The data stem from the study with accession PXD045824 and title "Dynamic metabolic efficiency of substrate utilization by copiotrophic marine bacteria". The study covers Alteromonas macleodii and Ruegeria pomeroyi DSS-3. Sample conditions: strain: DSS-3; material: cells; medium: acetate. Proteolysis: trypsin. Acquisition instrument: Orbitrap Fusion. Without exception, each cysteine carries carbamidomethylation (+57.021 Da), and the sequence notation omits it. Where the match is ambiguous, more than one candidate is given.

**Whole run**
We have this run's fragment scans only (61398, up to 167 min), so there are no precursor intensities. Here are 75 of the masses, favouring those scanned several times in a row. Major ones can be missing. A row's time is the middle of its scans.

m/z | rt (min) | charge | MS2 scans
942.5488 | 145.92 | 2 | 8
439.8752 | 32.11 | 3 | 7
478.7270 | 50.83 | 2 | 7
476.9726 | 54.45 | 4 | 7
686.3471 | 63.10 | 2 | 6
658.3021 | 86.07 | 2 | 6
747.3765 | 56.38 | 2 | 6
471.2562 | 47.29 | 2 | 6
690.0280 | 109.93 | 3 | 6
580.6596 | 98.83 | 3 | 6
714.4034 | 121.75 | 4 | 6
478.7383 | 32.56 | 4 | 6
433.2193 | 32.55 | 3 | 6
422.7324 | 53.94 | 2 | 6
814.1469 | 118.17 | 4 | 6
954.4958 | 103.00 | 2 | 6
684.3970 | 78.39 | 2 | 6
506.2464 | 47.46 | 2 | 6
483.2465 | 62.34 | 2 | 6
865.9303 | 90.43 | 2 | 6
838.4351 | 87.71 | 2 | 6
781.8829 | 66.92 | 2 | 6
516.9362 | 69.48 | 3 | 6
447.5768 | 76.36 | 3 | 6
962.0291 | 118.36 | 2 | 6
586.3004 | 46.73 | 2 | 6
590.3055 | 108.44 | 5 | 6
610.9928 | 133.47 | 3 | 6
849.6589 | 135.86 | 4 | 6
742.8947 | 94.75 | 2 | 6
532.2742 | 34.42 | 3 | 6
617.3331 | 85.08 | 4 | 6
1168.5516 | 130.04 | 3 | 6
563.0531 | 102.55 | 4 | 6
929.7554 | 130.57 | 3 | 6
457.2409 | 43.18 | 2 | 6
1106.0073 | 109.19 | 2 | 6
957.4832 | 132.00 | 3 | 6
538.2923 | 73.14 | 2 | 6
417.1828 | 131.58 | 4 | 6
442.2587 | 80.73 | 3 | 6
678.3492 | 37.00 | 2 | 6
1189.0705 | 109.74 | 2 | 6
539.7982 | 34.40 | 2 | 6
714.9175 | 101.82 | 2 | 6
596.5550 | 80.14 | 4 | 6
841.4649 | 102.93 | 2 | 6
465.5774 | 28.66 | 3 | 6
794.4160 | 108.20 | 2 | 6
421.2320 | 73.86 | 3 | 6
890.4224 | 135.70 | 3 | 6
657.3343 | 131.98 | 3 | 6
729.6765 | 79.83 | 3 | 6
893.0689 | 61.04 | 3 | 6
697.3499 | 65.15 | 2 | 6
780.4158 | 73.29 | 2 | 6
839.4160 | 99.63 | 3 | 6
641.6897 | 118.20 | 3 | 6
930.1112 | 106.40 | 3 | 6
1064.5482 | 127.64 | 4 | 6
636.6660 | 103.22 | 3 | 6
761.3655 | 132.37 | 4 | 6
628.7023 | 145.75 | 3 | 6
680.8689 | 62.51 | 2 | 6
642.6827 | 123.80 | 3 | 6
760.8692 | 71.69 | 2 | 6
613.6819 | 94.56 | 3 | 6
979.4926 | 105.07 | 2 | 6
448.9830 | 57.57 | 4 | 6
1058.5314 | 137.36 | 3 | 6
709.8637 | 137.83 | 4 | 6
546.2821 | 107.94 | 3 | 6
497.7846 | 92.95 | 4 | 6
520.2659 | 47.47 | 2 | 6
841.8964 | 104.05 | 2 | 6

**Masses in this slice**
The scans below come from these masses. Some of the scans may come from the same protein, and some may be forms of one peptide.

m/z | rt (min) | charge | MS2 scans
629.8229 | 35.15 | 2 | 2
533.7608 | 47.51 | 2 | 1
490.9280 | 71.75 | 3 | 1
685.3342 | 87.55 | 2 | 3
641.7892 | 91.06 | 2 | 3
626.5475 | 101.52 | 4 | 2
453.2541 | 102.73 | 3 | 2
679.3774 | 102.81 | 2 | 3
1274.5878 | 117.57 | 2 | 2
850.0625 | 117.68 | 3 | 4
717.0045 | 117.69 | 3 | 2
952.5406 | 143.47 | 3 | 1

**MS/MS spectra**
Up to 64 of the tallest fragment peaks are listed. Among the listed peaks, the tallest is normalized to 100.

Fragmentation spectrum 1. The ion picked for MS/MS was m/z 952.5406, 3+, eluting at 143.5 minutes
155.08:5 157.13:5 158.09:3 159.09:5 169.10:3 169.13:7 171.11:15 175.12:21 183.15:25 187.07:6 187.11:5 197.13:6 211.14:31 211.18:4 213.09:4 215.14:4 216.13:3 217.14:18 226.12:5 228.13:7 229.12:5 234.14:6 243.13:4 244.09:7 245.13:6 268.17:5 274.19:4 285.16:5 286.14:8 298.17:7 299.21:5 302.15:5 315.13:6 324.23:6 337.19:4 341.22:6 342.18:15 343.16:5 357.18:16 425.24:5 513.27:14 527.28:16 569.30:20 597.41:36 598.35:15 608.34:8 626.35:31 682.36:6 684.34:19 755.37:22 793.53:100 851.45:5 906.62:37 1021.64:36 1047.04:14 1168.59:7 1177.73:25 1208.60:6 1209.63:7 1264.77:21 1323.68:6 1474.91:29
Peak labels: 175.12 (y1+), 274.19 (y2+), 597.41 (y5+), 299.21 (y5++), 793.53 (y7+), 906.62 (y8+), 1021.64 (y9+), 1177.73 (y11+), 1264.77 (y12+), 1474.91 (y14+), 171.11 (b2+), 228.13 (b3+), 357.18 (b4+), 513.27 (b6+), 626.35 (b7+), 158.09 (y1-NH3+), 608.34 (b7-H2O+), 169.10 (int. AP), 169.13 (int. PV-CO), 183.15 (int. IP-CO), 187.07 (int. GE), 197.13 (int. PV), 211.14 (int. IP), 217.14 (int. IM-CO), 229.12 (int. EV), 244.09 (int. QD), 245.13 (int. IM), 268.17 (int. GIP), 286.14 (int. VGE), 298.17 (int. PLS), 315.13 (int. QDA), 324.23 (int. IPI), 342.18 (int. PIM), 343.16 (int. VQD), 425.24 (int. VDLP), 684.34 (int. PIMVQD)
Sequences that fit: {"AVGEVGIPIMVQDAPLSGVDLPVPLLVR isolated at M+1": 0.98}
Source protein: Dihydrodipicolinate synthase family protein (SPOA0244, Q5LKY5)

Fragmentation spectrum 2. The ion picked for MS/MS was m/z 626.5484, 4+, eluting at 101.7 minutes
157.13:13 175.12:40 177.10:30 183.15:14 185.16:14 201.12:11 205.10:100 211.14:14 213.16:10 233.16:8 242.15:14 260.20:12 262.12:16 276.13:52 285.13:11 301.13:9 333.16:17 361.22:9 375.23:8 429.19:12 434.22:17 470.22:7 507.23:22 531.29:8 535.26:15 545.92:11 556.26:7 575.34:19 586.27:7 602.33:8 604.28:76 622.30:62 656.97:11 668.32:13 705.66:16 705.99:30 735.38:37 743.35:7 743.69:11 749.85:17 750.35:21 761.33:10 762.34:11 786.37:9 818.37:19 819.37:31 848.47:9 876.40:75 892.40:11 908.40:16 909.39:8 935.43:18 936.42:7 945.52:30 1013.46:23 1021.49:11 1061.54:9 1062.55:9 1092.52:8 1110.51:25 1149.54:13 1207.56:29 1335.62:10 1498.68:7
Peak labels: 175.12 (y1+), 531.29 (y5+), 602.33 (y6+), 819.37 (y8+), 876.40 (y9+), 1013.46 (y10+), 507.23 (y10++), 1110.51 (y11+), 1207.56 (y12+), 604.28 (y12++), 1335.62 (y14+), 668.32 (y14++), 1498.68 (y15+), 749.85 (y15++), 818.37 (y16++), 545.92 (y16+++), 705.66 (y20+++), 743.35 (y21+++), 205.10 (b2+), 276.13 (b3+), 177.10 (a2+), 622.30 (p-NH3++++), 242.15 (int. GAL), 262.12 (int. FN), 285.13 (int. FH), 301.13 (int. HY), 333.16 (int. FNA), 429.19 (int. HYGA), 470.22 (int. NAFH), 705.99 (y20+++ iso1), 743.69 (y21+++ iso1)
Sequences that fit: {"FGALFNAFHYGAPPHGGCAAGIDR": 0.99}
Source protein: Aspartate--tRNA(Asp/Asn) ligase (aspS, Q5LUX6)
Probable second peptide in the scan: VLMDQYNAPLISTGMAR, charge 3, m/z 627.32; its peaks: 213.16 (b2+), 434.22 (y4+), 535.26 (y5+), 735.38 (y7+), 750.35 (b6+), 848.47 (y8+), 935.43 (b8+), 945.52 (y9+)

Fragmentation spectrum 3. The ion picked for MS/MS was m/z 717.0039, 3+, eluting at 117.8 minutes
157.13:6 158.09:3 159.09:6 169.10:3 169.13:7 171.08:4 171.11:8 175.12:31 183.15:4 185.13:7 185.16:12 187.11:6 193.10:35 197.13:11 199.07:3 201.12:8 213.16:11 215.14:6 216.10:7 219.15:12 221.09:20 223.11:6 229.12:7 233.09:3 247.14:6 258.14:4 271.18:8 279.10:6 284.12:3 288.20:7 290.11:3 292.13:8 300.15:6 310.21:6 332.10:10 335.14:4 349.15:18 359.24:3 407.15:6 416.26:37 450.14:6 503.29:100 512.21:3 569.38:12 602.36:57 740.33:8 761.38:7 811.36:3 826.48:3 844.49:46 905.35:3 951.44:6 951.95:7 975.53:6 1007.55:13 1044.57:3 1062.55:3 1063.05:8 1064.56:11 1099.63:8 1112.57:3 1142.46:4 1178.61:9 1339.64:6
Peak labels: 175.12 (y1+), 288.20 (y2+), 359.24 (y3+), 416.26 (y4+), 503.29 (y5+), 602.36 (y6+), 844.49 (y8+), 1007.55 (y9+), 1178.61 (y11+), 221.09 (b2+), 349.15 (b3+), 512.21 (b4+), 740.33 (b6+), 811.36 (b7+), 1142.46 (b10+), 158.09 (y1-NH3+), 271.18 (y2-NH3+), 826.48 (y8-H2O+), 193.10 (a2+), 157.13 (int. LA-CO), 169.10 (int. VS-H2O), 185.13 (int. LA), 185.16 (int. LV-CO), 187.11 (int. VS), 201.12 (int. DL-CO), 213.16 (int. LV), 216.10 (int. SGA), 229.12 (int. DL), 279.10 (int. YD), 292.13 (int. YQ), 300.15 (int. DLA), 332.10 (int. CNG), 335.14 (int. NGY), 407.15 (int. QYD)
Sequences that fit: {"GYQYDLACNGYELVSGAIR": 0.99}
Source protein: Aspartate--tRNA(Asp/Asn) ligase (aspS, Q5LUX6)

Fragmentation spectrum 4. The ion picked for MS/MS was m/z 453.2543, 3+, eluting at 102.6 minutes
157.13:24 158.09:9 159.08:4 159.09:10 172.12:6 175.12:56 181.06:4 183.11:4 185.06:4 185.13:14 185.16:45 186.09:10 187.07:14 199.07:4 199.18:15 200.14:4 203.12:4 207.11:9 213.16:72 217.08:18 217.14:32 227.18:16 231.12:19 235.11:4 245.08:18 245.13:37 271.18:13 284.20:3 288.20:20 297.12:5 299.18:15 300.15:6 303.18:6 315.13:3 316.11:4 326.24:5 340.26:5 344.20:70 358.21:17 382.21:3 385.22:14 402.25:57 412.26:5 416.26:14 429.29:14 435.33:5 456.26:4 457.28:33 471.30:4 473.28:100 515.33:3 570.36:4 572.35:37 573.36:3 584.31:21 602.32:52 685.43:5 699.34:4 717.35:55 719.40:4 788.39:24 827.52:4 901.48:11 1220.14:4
Peak labels: 175.12 (y1+), 288.20 (y2+), 402.25 (y3+), 473.28 (y4+), 602.32 (y5+), 717.35 (y6+), 788.39 (y7+), 901.48 (y8+), 213.16 (b2+), 344.20 (b3+), 457.28 (b4+), 570.36 (b5+), 158.09 (y1-NH3+), 271.18 (y2-NH3+), 385.22 (y3-NH3+), 456.26 (y4-NH3+), 584.31 (y5-H2O+), 699.34 (y6-H2O+), 185.16 (a2+), 429.29 (a4+), 157.13 (int. LA-CO), 159.08 (int. AD-CO), 185.13 (int. LA), 186.09 (int. AN), 187.07 (int. AD), 199.18 (int. LL-CO), 203.12 (int. VM-CO), 217.08 (int. DE-CO), 217.14 (int. ML-CO), 227.18 (int. LL), 231.12 (int. VM), 245.08 (int. DE), 245.13 (int. ML), 297.12 (int. EAN-H2O), 300.15 (int. LAD), 315.13 (int. EAN), 316.11 (int. ADE), 358.21 (int. MLL)
Sequences that fit: {"IVMLLADEANIR": 0.99}
Source protein: Aspartate--tRNA(Asp/Asn) ligase (aspS, Q5LUX6)

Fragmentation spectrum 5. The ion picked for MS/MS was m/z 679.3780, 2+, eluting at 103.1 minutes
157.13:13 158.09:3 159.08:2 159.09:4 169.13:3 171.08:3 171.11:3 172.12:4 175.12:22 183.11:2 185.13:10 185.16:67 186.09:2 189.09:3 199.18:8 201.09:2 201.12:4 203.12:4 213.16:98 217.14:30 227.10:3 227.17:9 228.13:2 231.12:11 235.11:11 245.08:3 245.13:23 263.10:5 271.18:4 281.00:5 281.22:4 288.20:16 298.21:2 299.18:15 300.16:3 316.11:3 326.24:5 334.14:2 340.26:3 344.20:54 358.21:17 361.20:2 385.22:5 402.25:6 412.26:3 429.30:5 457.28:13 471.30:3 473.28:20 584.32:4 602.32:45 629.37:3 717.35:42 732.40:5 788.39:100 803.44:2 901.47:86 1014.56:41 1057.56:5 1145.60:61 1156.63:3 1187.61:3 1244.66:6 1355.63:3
Same neutral mass as scan 4, at another charge and at about the same time. Recurring here: scan 4's y1+, y2+, y3+, y4+, y5+, y6+, y7+ and y8+.
Peak labels: 175.12 (y1+), 288.20 (y2+), 402.25 (y3+), 473.28 (y4+), 602.32 (y5+), 717.35 (y6+), 788.39 (y7+), 901.47 (y8+), 1014.56 (y9+), 1145.60 (y10+), 1244.66 (y11+), 213.16 (b2+), 344.20 (b3+), 457.28 (b4+), 158.09 (y1-NH3+), 271.18 (y2-NH3+), 385.22 (y3-NH3+), 584.32 (y5-H2O+), 185.16 (a2+), 157.13 (int. LA-CO), 185.13 (int. LA), 186.09 (int. AN), 199.18 (int. LL-CO), 201.09 (int. EA), 203.12 (int. VM-CO), 217.14 (int. ML-CO), 227.17 (int. LL), 228.13 (int. NI), 231.12 (int. VM), 245.08 (int. DE), 245.13 (int. ML), 298.21 (int. LLA), 300.16 (int. LAD), 316.11 (int. ADE), 358.21 (int. MLL)
Sequences that fit: {"IVMLLADEANIR": 0.99}
Source protein: Aspartate--tRNA(Asp/Asn) ligase (aspS, Q5LUX6)

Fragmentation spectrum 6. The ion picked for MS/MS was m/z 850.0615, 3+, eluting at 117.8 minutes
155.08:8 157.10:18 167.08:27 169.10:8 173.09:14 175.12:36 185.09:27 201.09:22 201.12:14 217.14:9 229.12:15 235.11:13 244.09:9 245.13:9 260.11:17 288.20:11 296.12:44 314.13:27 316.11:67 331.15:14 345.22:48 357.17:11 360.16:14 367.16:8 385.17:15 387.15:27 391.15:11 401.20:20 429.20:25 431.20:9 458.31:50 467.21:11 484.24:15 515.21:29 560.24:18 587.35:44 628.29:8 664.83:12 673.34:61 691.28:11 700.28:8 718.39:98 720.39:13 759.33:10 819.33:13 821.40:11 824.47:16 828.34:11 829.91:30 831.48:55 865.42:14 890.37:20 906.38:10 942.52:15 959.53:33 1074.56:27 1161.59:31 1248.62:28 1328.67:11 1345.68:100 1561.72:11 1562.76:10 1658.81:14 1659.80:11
Peak labels: 175.12 (y1+), 288.20 (y2+), 345.22 (y3+), 458.31 (y4+), 587.35 (y5+), 718.39 (y6+), 831.48 (y7+), 959.53 (y8+), 1074.56 (y9+), 1161.59 (y10+), 1248.62 (y11+), 1345.68 (y12+), 673.34 (y12++), 1658.81 (y15+), 829.91 (y15++), 865.42 (y16++), 201.09 (b2+), 316.11 (b3+), 429.20 (b4+), 560.24 (b5+), 691.28 (b6+), 819.33 (b7+), 890.37 (b8+), 664.83 (y12-NH3++), 173.09 (a2+), 401.20 (a4+), 157.10 (int. PS-CO), 167.08 (int. PS-H2O), 169.10 (int. AP), 185.09 (int. PS), 201.12 (int. DL-CO), 217.14 (int. LM-CO), 229.12 (int. DL), 244.09 (int. DQ), 245.13 (int. LM), 260.11 (int. MQ), 296.12 (int. PSE-H2O), 314.13 (int. PSE), 331.15 (int. MQA), 357.17 (int. DQL), 360.16 (int. DLM), 385.17 (int. APSE), 387.15 (int. PSSD), 391.15 (int. MMQ), 431.20 (int. MELG), 515.21 (int. PSSDQ), 628.29 (int. PSSDQL)
Sequences that fit: {"AEDLMMQAPSEPSSDQLMELGLR": 0.99}
Source protein: Aspartate--tRNA(Asp/Asn) ligase (aspS, Q5LUX6)

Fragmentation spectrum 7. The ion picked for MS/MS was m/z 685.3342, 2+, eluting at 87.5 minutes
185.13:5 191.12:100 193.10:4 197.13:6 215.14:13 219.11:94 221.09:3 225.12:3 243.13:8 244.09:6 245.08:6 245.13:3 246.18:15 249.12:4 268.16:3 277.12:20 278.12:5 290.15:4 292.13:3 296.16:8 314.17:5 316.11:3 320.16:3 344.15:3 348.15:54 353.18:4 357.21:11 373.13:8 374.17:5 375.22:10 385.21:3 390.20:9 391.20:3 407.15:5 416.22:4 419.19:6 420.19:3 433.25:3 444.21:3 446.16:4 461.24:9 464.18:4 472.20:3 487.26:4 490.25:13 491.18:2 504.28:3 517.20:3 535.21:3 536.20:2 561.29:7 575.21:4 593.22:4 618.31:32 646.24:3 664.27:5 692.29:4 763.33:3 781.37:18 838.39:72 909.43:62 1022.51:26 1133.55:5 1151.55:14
Peak labels: 246.18 (y2+), 375.22 (y3+), 490.25 (y4+), 561.29 (y5+), 618.31 (y6+), 781.37 (y7+), 838.39 (y8+), 909.43 (y9+), 1022.51 (y10+), 1151.55 (y11+), 219.11 (b2+), 348.15 (b3+), 461.24 (b4+), 357.21 (y3-H2O+), 1133.55 (y11-H2O+), 191.12 (a2+), 320.16 (a3+), 433.25 (a4+), 185.13 (int. LA), 193.10 (int. GY-CO), 215.14 (int. EL-CO), 221.09 (int. GY), 225.12 (int. EL-H2O), 243.13 (int. EL), 244.09 (int. GAD), 245.08 (int. DE), 249.12 (int. FE-CO), 277.12 (int. FE), 278.12 (int. GYG), 292.13 (int. AGY), 296.16 (int. ELA-H2O), 314.17 (int. ELA), 316.11 (int. ADE), 344.15 (int. DEV), 373.13 (int. GADE), 390.20 (int. FEL), 407.15 (int. YGAD)
Sequences that fit: {"AFELAGYGADEVK": 0.99}
Source protein: Aspartate--tRNA(Asp/Asn) ligase (aspS, Q5LUX6)

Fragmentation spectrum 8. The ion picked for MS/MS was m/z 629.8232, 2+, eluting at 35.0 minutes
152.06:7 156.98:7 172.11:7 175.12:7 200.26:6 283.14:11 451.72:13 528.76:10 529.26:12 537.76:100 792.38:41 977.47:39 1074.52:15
Peak labels: 175.12 (y1+), 792.38 (y7+), 977.47 (y9+), 1074.52 (y10+), 537.76 (y10++), 451.72 (y8-H2O++), 528.76 (y10-H2O++), 529.26 (y10-NH3++), 283.14 (int. PGQ)
Sequences that fit: {"LAPGQSETTQAR": 0.90}
Source protein: HAD-superfamily hydrolase, subfamily IA, variant 1 (SPO0517, Q5LW26)

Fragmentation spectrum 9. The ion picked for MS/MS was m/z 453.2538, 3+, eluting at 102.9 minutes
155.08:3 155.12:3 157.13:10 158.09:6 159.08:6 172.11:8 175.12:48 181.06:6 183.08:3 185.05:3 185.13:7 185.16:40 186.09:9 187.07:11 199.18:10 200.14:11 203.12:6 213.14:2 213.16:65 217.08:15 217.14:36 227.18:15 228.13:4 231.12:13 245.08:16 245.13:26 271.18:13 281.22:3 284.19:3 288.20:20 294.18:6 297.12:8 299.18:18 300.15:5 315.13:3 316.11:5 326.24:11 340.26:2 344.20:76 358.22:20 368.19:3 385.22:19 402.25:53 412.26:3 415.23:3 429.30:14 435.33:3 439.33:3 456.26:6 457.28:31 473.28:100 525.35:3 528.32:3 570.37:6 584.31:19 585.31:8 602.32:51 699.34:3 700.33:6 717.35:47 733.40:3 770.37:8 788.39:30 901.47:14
The same precursor as scan 4 and at about the same time. The peaks in common include that scan's y1+, y2+, y3+, y4+, y5+, y6+, y7+ and y8+.
Peak labels: 175.12 (y1+), 288.20 (y2+), 402.25 (y3+), 473.28 (y4+), 602.32 (y5+), 717.35 (y6+), 788.39 (y7+), 901.47 (y8+), 213.16 (b2+), 344.20 (b3+), 457.28 (b4+), 570.37 (b5+), 158.09 (y1-NH3+), 271.18 (y2-NH3+), 385.22 (y3-NH3+), 456.26 (y4-NH3+), 584.31 (y5-H2O+), 699.34 (y6-H2O+), 770.37 (y7-H2O+), 185.16 (a2+), 157.13 (int. LA-CO), 159.08 (int. AD-CO), 185.13 (int. LA), 186.09 (int. AN), 187.07 (int. AD), 199.18 (int. LL-CO), 200.14 (int. NI-CO), 203.12 (int. VM-CO), 217.08 (int. DE-CO), 217.14 (int. ML-CO), 227.18 (int. LL), 228.13 (int. NI), 231.12 (int. VM), 245.08 (int. DE), 245.13 (int. ML), 297.12 (int. EAN-H2O), 300.15 (int. LAD), 315.13 (int. EAN), 316.11 (int. ADE), 358.22 (int. MLL)
Sequences that fit: {"IVMLLADEANIR": 0.99}
Source protein: Aspartate--tRNA(Asp/Asn) ligase (aspS, Q5LUX6)

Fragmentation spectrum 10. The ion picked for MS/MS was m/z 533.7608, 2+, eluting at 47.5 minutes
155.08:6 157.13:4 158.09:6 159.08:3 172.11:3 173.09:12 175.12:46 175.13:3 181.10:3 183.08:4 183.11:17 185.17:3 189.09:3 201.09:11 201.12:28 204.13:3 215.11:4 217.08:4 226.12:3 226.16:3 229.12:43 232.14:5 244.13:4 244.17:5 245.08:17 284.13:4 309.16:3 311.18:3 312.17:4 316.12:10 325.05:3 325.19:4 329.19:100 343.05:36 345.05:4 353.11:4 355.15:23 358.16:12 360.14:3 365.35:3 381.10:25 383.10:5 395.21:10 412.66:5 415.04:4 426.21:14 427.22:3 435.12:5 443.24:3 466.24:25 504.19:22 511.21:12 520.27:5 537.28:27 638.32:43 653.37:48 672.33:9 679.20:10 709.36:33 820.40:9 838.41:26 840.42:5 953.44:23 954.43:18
Peak labels: 175.12 (y1+), 232.14 (y2+), 395.21 (y3+), 466.24 (y4+), 537.28 (y5+), 638.32 (y6+), 709.36 (y7+), 838.41 (y8+), 953.44 (y9+), 229.12 (b2+), 358.16 (b3+), 158.09 (y1-NH3+), 215.11 (y2-NH3+), 820.40 (y8-H2O+), 201.12 (a2+), 155.08 (int. AT-H2O), 173.09 (int. AT), 183.08 (int. EA-H2O), 201.09 (int. EA), 217.08 (int. DE-CO), 226.12 (int. ATA-H2O), 244.13 (int. ATA), 245.08 (int. DE), 316.12 (int. DEA)
Sequences that fit: {"LDEATAAYGR": 0.99}
Source protein: Dihydrodipicolinate synthase family protein (SPOA0244, Q5LKY5)

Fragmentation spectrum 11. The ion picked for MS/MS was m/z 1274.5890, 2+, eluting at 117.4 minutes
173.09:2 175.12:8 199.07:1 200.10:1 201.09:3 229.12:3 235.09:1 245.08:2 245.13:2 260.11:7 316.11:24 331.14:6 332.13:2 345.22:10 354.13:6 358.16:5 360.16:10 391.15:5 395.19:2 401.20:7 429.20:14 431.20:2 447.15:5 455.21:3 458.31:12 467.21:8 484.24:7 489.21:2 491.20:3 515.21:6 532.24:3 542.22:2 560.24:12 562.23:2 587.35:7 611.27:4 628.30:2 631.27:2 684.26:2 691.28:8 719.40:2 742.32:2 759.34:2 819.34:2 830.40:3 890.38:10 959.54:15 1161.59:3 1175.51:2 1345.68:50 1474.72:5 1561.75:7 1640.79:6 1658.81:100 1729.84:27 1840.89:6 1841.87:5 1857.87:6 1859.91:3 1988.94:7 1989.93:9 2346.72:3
Same neutral mass as scan 6, at another charge and at about the same time. The peaks in common include scan 6's y1+, y3+, y4+, y5+, y8+, y10+, y12+ and y15+.
Peak labels: 175.12 (y1+), 345.22 (y3+), 458.31 (y4+), 587.35 (y5+), 959.54 (y8+), 1161.59 (y10+), 1345.68 (y12+), 1474.72 (y13+), 1561.75 (y14+), 1658.81 (y15+), 1729.84 (y16+), 1988.94 (y18+), 201.09 (b2+), 316.11 (b3+), 429.20 (b4+), 560.24 (b5+), 691.28 (b6+), 819.34 (b7+), 890.38 (b8+), 1640.79 (y15-H2O+), 1840.89 (y17-NH3+), 542.22 (b5-H2O+), 173.09 (a2+), 401.20 (a4+), 532.24 (a5+), 200.10 (int. QA), 229.12 (int. DL), 245.08 (int. ED), 245.13 (int. LM), 260.11 (int. MQ), 331.14 (int. MQA), 358.16 (int. EDL), 360.16 (int. DLM), 391.15 (int. MMQ), 431.20 (int. MELG), 491.20 (int. DLMM), 515.21 (int. PSSDQ), 1989.93 (y18+ iso1)
Sequences that fit: {"AEDLMMQAPSEPSSDQLMELGLR": 0.99}
Source protein: Aspartate--tRNA(Asp/Asn) ligase (aspS, Q5LUX6)

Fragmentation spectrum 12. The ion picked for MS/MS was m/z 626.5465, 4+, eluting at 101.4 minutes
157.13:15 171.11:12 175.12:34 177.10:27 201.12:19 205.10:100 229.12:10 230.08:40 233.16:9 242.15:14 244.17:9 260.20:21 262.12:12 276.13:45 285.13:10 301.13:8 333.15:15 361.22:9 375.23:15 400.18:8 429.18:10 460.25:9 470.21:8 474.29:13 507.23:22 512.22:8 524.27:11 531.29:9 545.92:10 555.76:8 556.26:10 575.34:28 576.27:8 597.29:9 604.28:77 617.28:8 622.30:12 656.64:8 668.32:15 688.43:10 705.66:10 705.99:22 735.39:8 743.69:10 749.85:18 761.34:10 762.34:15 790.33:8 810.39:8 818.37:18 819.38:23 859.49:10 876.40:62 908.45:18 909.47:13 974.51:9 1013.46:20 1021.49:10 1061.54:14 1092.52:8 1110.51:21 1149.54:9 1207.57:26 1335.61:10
The same precursor as scan 2 and at about the same time. Recurring here: that scan's y12+, y12++, y14+, y14++, y15++, y16++, y16+++ and y20+++.
Peak labels: 175.12 (y1+), 460.25 (y4+), 531.29 (y5+), 819.38 (y8+), 876.40 (y9+), 1013.46 (y10+), 507.23 (y10++), 1110.51 (y11+), 555.76 (y11++), 1207.57 (y12+), 604.28 (y12++), 1335.61 (y14+), 668.32 (y14++), 749.85 (y15++), 818.37 (y16++), 545.92 (y16+++), 656.64 (y19+++), 705.66 (y20+++), 205.10 (b2+), 276.13 (b3+), 177.10 (a2+), 622.30 (p-NH3++++), 171.11 (int. GI), 201.12 (int. ID-CO), 229.12 (int. ID), 242.15 (int. GAL), 262.12 (int. FN), 285.13 (int. FH), 301.13 (int. HY), 333.15 (int. FNA), 470.21 (int. NAFH), 556.26 (y11++ iso1), 705.99 (y20+++ iso1)
Sequences that fit: {"FGALFNAFHYGAPPHGGCAAGIDR": 0.99}
Source protein: Aspartate--tRNA(Asp/Asn) ligase (aspS, Q5LUX6)

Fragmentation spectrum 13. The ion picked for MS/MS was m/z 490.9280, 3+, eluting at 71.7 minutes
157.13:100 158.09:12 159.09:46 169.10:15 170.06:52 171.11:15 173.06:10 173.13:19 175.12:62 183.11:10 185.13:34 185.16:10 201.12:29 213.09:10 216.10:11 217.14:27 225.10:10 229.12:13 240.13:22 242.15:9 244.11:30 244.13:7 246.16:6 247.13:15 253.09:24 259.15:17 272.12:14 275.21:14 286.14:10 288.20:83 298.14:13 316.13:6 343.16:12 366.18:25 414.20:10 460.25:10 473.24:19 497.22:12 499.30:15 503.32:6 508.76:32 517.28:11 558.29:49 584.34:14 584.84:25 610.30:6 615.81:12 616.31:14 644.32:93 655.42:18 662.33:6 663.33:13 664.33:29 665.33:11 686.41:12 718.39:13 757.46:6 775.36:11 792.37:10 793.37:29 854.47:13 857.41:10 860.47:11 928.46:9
Peak labels: none
Sequences that fit: unidentified

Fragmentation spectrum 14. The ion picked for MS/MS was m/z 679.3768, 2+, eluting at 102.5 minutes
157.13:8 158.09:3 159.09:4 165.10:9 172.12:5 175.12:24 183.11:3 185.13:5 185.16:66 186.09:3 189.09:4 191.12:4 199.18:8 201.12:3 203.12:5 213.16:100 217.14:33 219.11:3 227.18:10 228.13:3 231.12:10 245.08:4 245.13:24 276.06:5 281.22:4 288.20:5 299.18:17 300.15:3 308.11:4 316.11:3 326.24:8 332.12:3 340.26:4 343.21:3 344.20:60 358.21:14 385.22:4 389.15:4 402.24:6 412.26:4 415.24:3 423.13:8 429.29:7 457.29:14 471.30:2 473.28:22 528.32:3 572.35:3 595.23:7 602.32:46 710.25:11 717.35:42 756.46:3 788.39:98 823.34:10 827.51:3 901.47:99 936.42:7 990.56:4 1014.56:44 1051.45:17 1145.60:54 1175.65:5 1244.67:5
The same neutral mass as scan 9, in a different charge state and at about the same time. Shared peaks include that scan's y1+, y2+, y3+, y4+, y5+, y6+, y7+ and y8+.
Peak labels: 175.12 (y1+), 288.20 (y2+), 402.24 (y3+), 473.28 (y4+), 602.32 (y5+), 717.35 (y6+), 788.39 (y7+), 901.47 (y8+), 1014.56 (y9+), 1145.60 (y10+), 1244.67 (y11+), 213.16 (b2+), 344.20 (b3+), 457.29 (b4+), 158.09 (y1-NH3+), 385.22 (y3-NH3+), 185.16 (a2+), 157.13 (int. LA-CO), 185.13 (int. LA), 186.09 (int. AN), 199.18 (int. LL-CO), 203.12 (int. VM-CO), 217.14 (int. ML-CO), 227.18 (int. LL), 228.13 (int. NI), 231.12 (int. VM), 245.08 (int. DE), 245.13 (int. ML), 300.15 (int. LAD), 316.11 (int. ADE), 358.21 (int. MLL)
Sequences that fit: {"IVMLLADEANIR": 0.99}
Source protein: Aspartate--tRNA(Asp/Asn) ligase (aspS, Q5LUX6)

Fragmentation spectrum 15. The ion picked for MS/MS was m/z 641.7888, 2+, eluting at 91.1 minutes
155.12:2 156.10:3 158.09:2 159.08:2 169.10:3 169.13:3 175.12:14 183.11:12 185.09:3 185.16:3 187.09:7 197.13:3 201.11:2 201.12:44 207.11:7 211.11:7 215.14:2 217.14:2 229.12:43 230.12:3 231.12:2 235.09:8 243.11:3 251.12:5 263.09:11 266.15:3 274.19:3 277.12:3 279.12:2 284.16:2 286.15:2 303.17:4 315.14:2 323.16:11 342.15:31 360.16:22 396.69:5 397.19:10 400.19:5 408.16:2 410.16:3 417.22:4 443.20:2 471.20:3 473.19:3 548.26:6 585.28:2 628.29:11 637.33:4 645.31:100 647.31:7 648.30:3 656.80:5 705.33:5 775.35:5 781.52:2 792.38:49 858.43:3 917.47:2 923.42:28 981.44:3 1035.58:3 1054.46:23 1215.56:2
Peak labels: 175.12 (y1+), 303.17 (y2+), 417.22 (y3+), 548.26 (y4+), 645.31 (y5+), 323.16 (y5++), 792.38 (y6+), 396.69 (y6++), 923.42 (y7+), 1054.46 (y8+), 229.12 (b2+), 360.16 (b3+), 158.09 (y1-NH3+), 400.19 (y3-NH3+), 628.29 (y5-NH3+), 775.35 (y6-NH3+), 211.11 (b2-H2O+), 342.15 (b3-H2O+), 473.19 (b4-H2O+), 201.12 (a2+), 231.12 (int. VM), 243.11 (int. NQ), 251.12 (int. MF-CO), 263.09 (int. MM), 279.12 (int. MF), 410.16 (int. MMF), 471.20 (int. PMNQ)
Sequences that fit: {"EVMMFPMNQR": 0.99}
Source protein: Aspartate--tRNA(Asp/Asn) ligase (aspS, Q5LUX6)

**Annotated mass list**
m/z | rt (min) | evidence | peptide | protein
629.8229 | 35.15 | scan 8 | LAPGQSETTQAR | HAD-superfamily hydrolase, subfamily IA, variant 1 (Q5LW26)
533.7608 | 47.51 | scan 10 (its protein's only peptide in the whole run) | LDEATAAYGR | Dihydrodipicolinate synthase family protein (Q5LKY5) (rests on one peptide)
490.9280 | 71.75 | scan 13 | not assigned | -
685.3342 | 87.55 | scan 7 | AFELAGYGADEVK | aspS
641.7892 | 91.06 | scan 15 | EVMMFPMNQR | aspS
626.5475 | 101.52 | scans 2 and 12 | FGALFNAFHYGAPPHGGCAAGIDR | aspS
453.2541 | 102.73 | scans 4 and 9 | IVMLLADEANIR | aspS
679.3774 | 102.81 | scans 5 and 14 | IVMLLADEANIR | aspS
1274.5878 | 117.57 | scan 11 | AEDLMMQAPSEPSSDQLMELGLR | aspS
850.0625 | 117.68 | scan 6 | AEDLMMQAPSEPSSDQLMELGLR | aspS
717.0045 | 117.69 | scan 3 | GYQYDLACNGYELVSGAIR | aspS
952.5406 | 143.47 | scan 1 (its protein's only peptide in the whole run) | AVGEVGIPIMVQDAPLSGVDLPVPLLVR isolated at M+1 | Dihydrodipicolinate synthase family protein (Q5LKY5) (rests on one peptide)

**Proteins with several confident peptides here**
- Scans 1 and 10: 2 peptides of Dihydrodipicolinate synthase family protein (SPOA0244, Q5LKY5). These scans cover residues 127-154 and 232-241 of its 304 residues.
- Scans 2, 3, 4, 5, 6, 7, 9, 11, 12, 14 and 15: 6 peptides of Aspartate--tRNA(Asp/Asn) ligase (aspS, Q5LUX6). These scans cover residues 477-495, 505-517 and 520-588 of its 593 residues.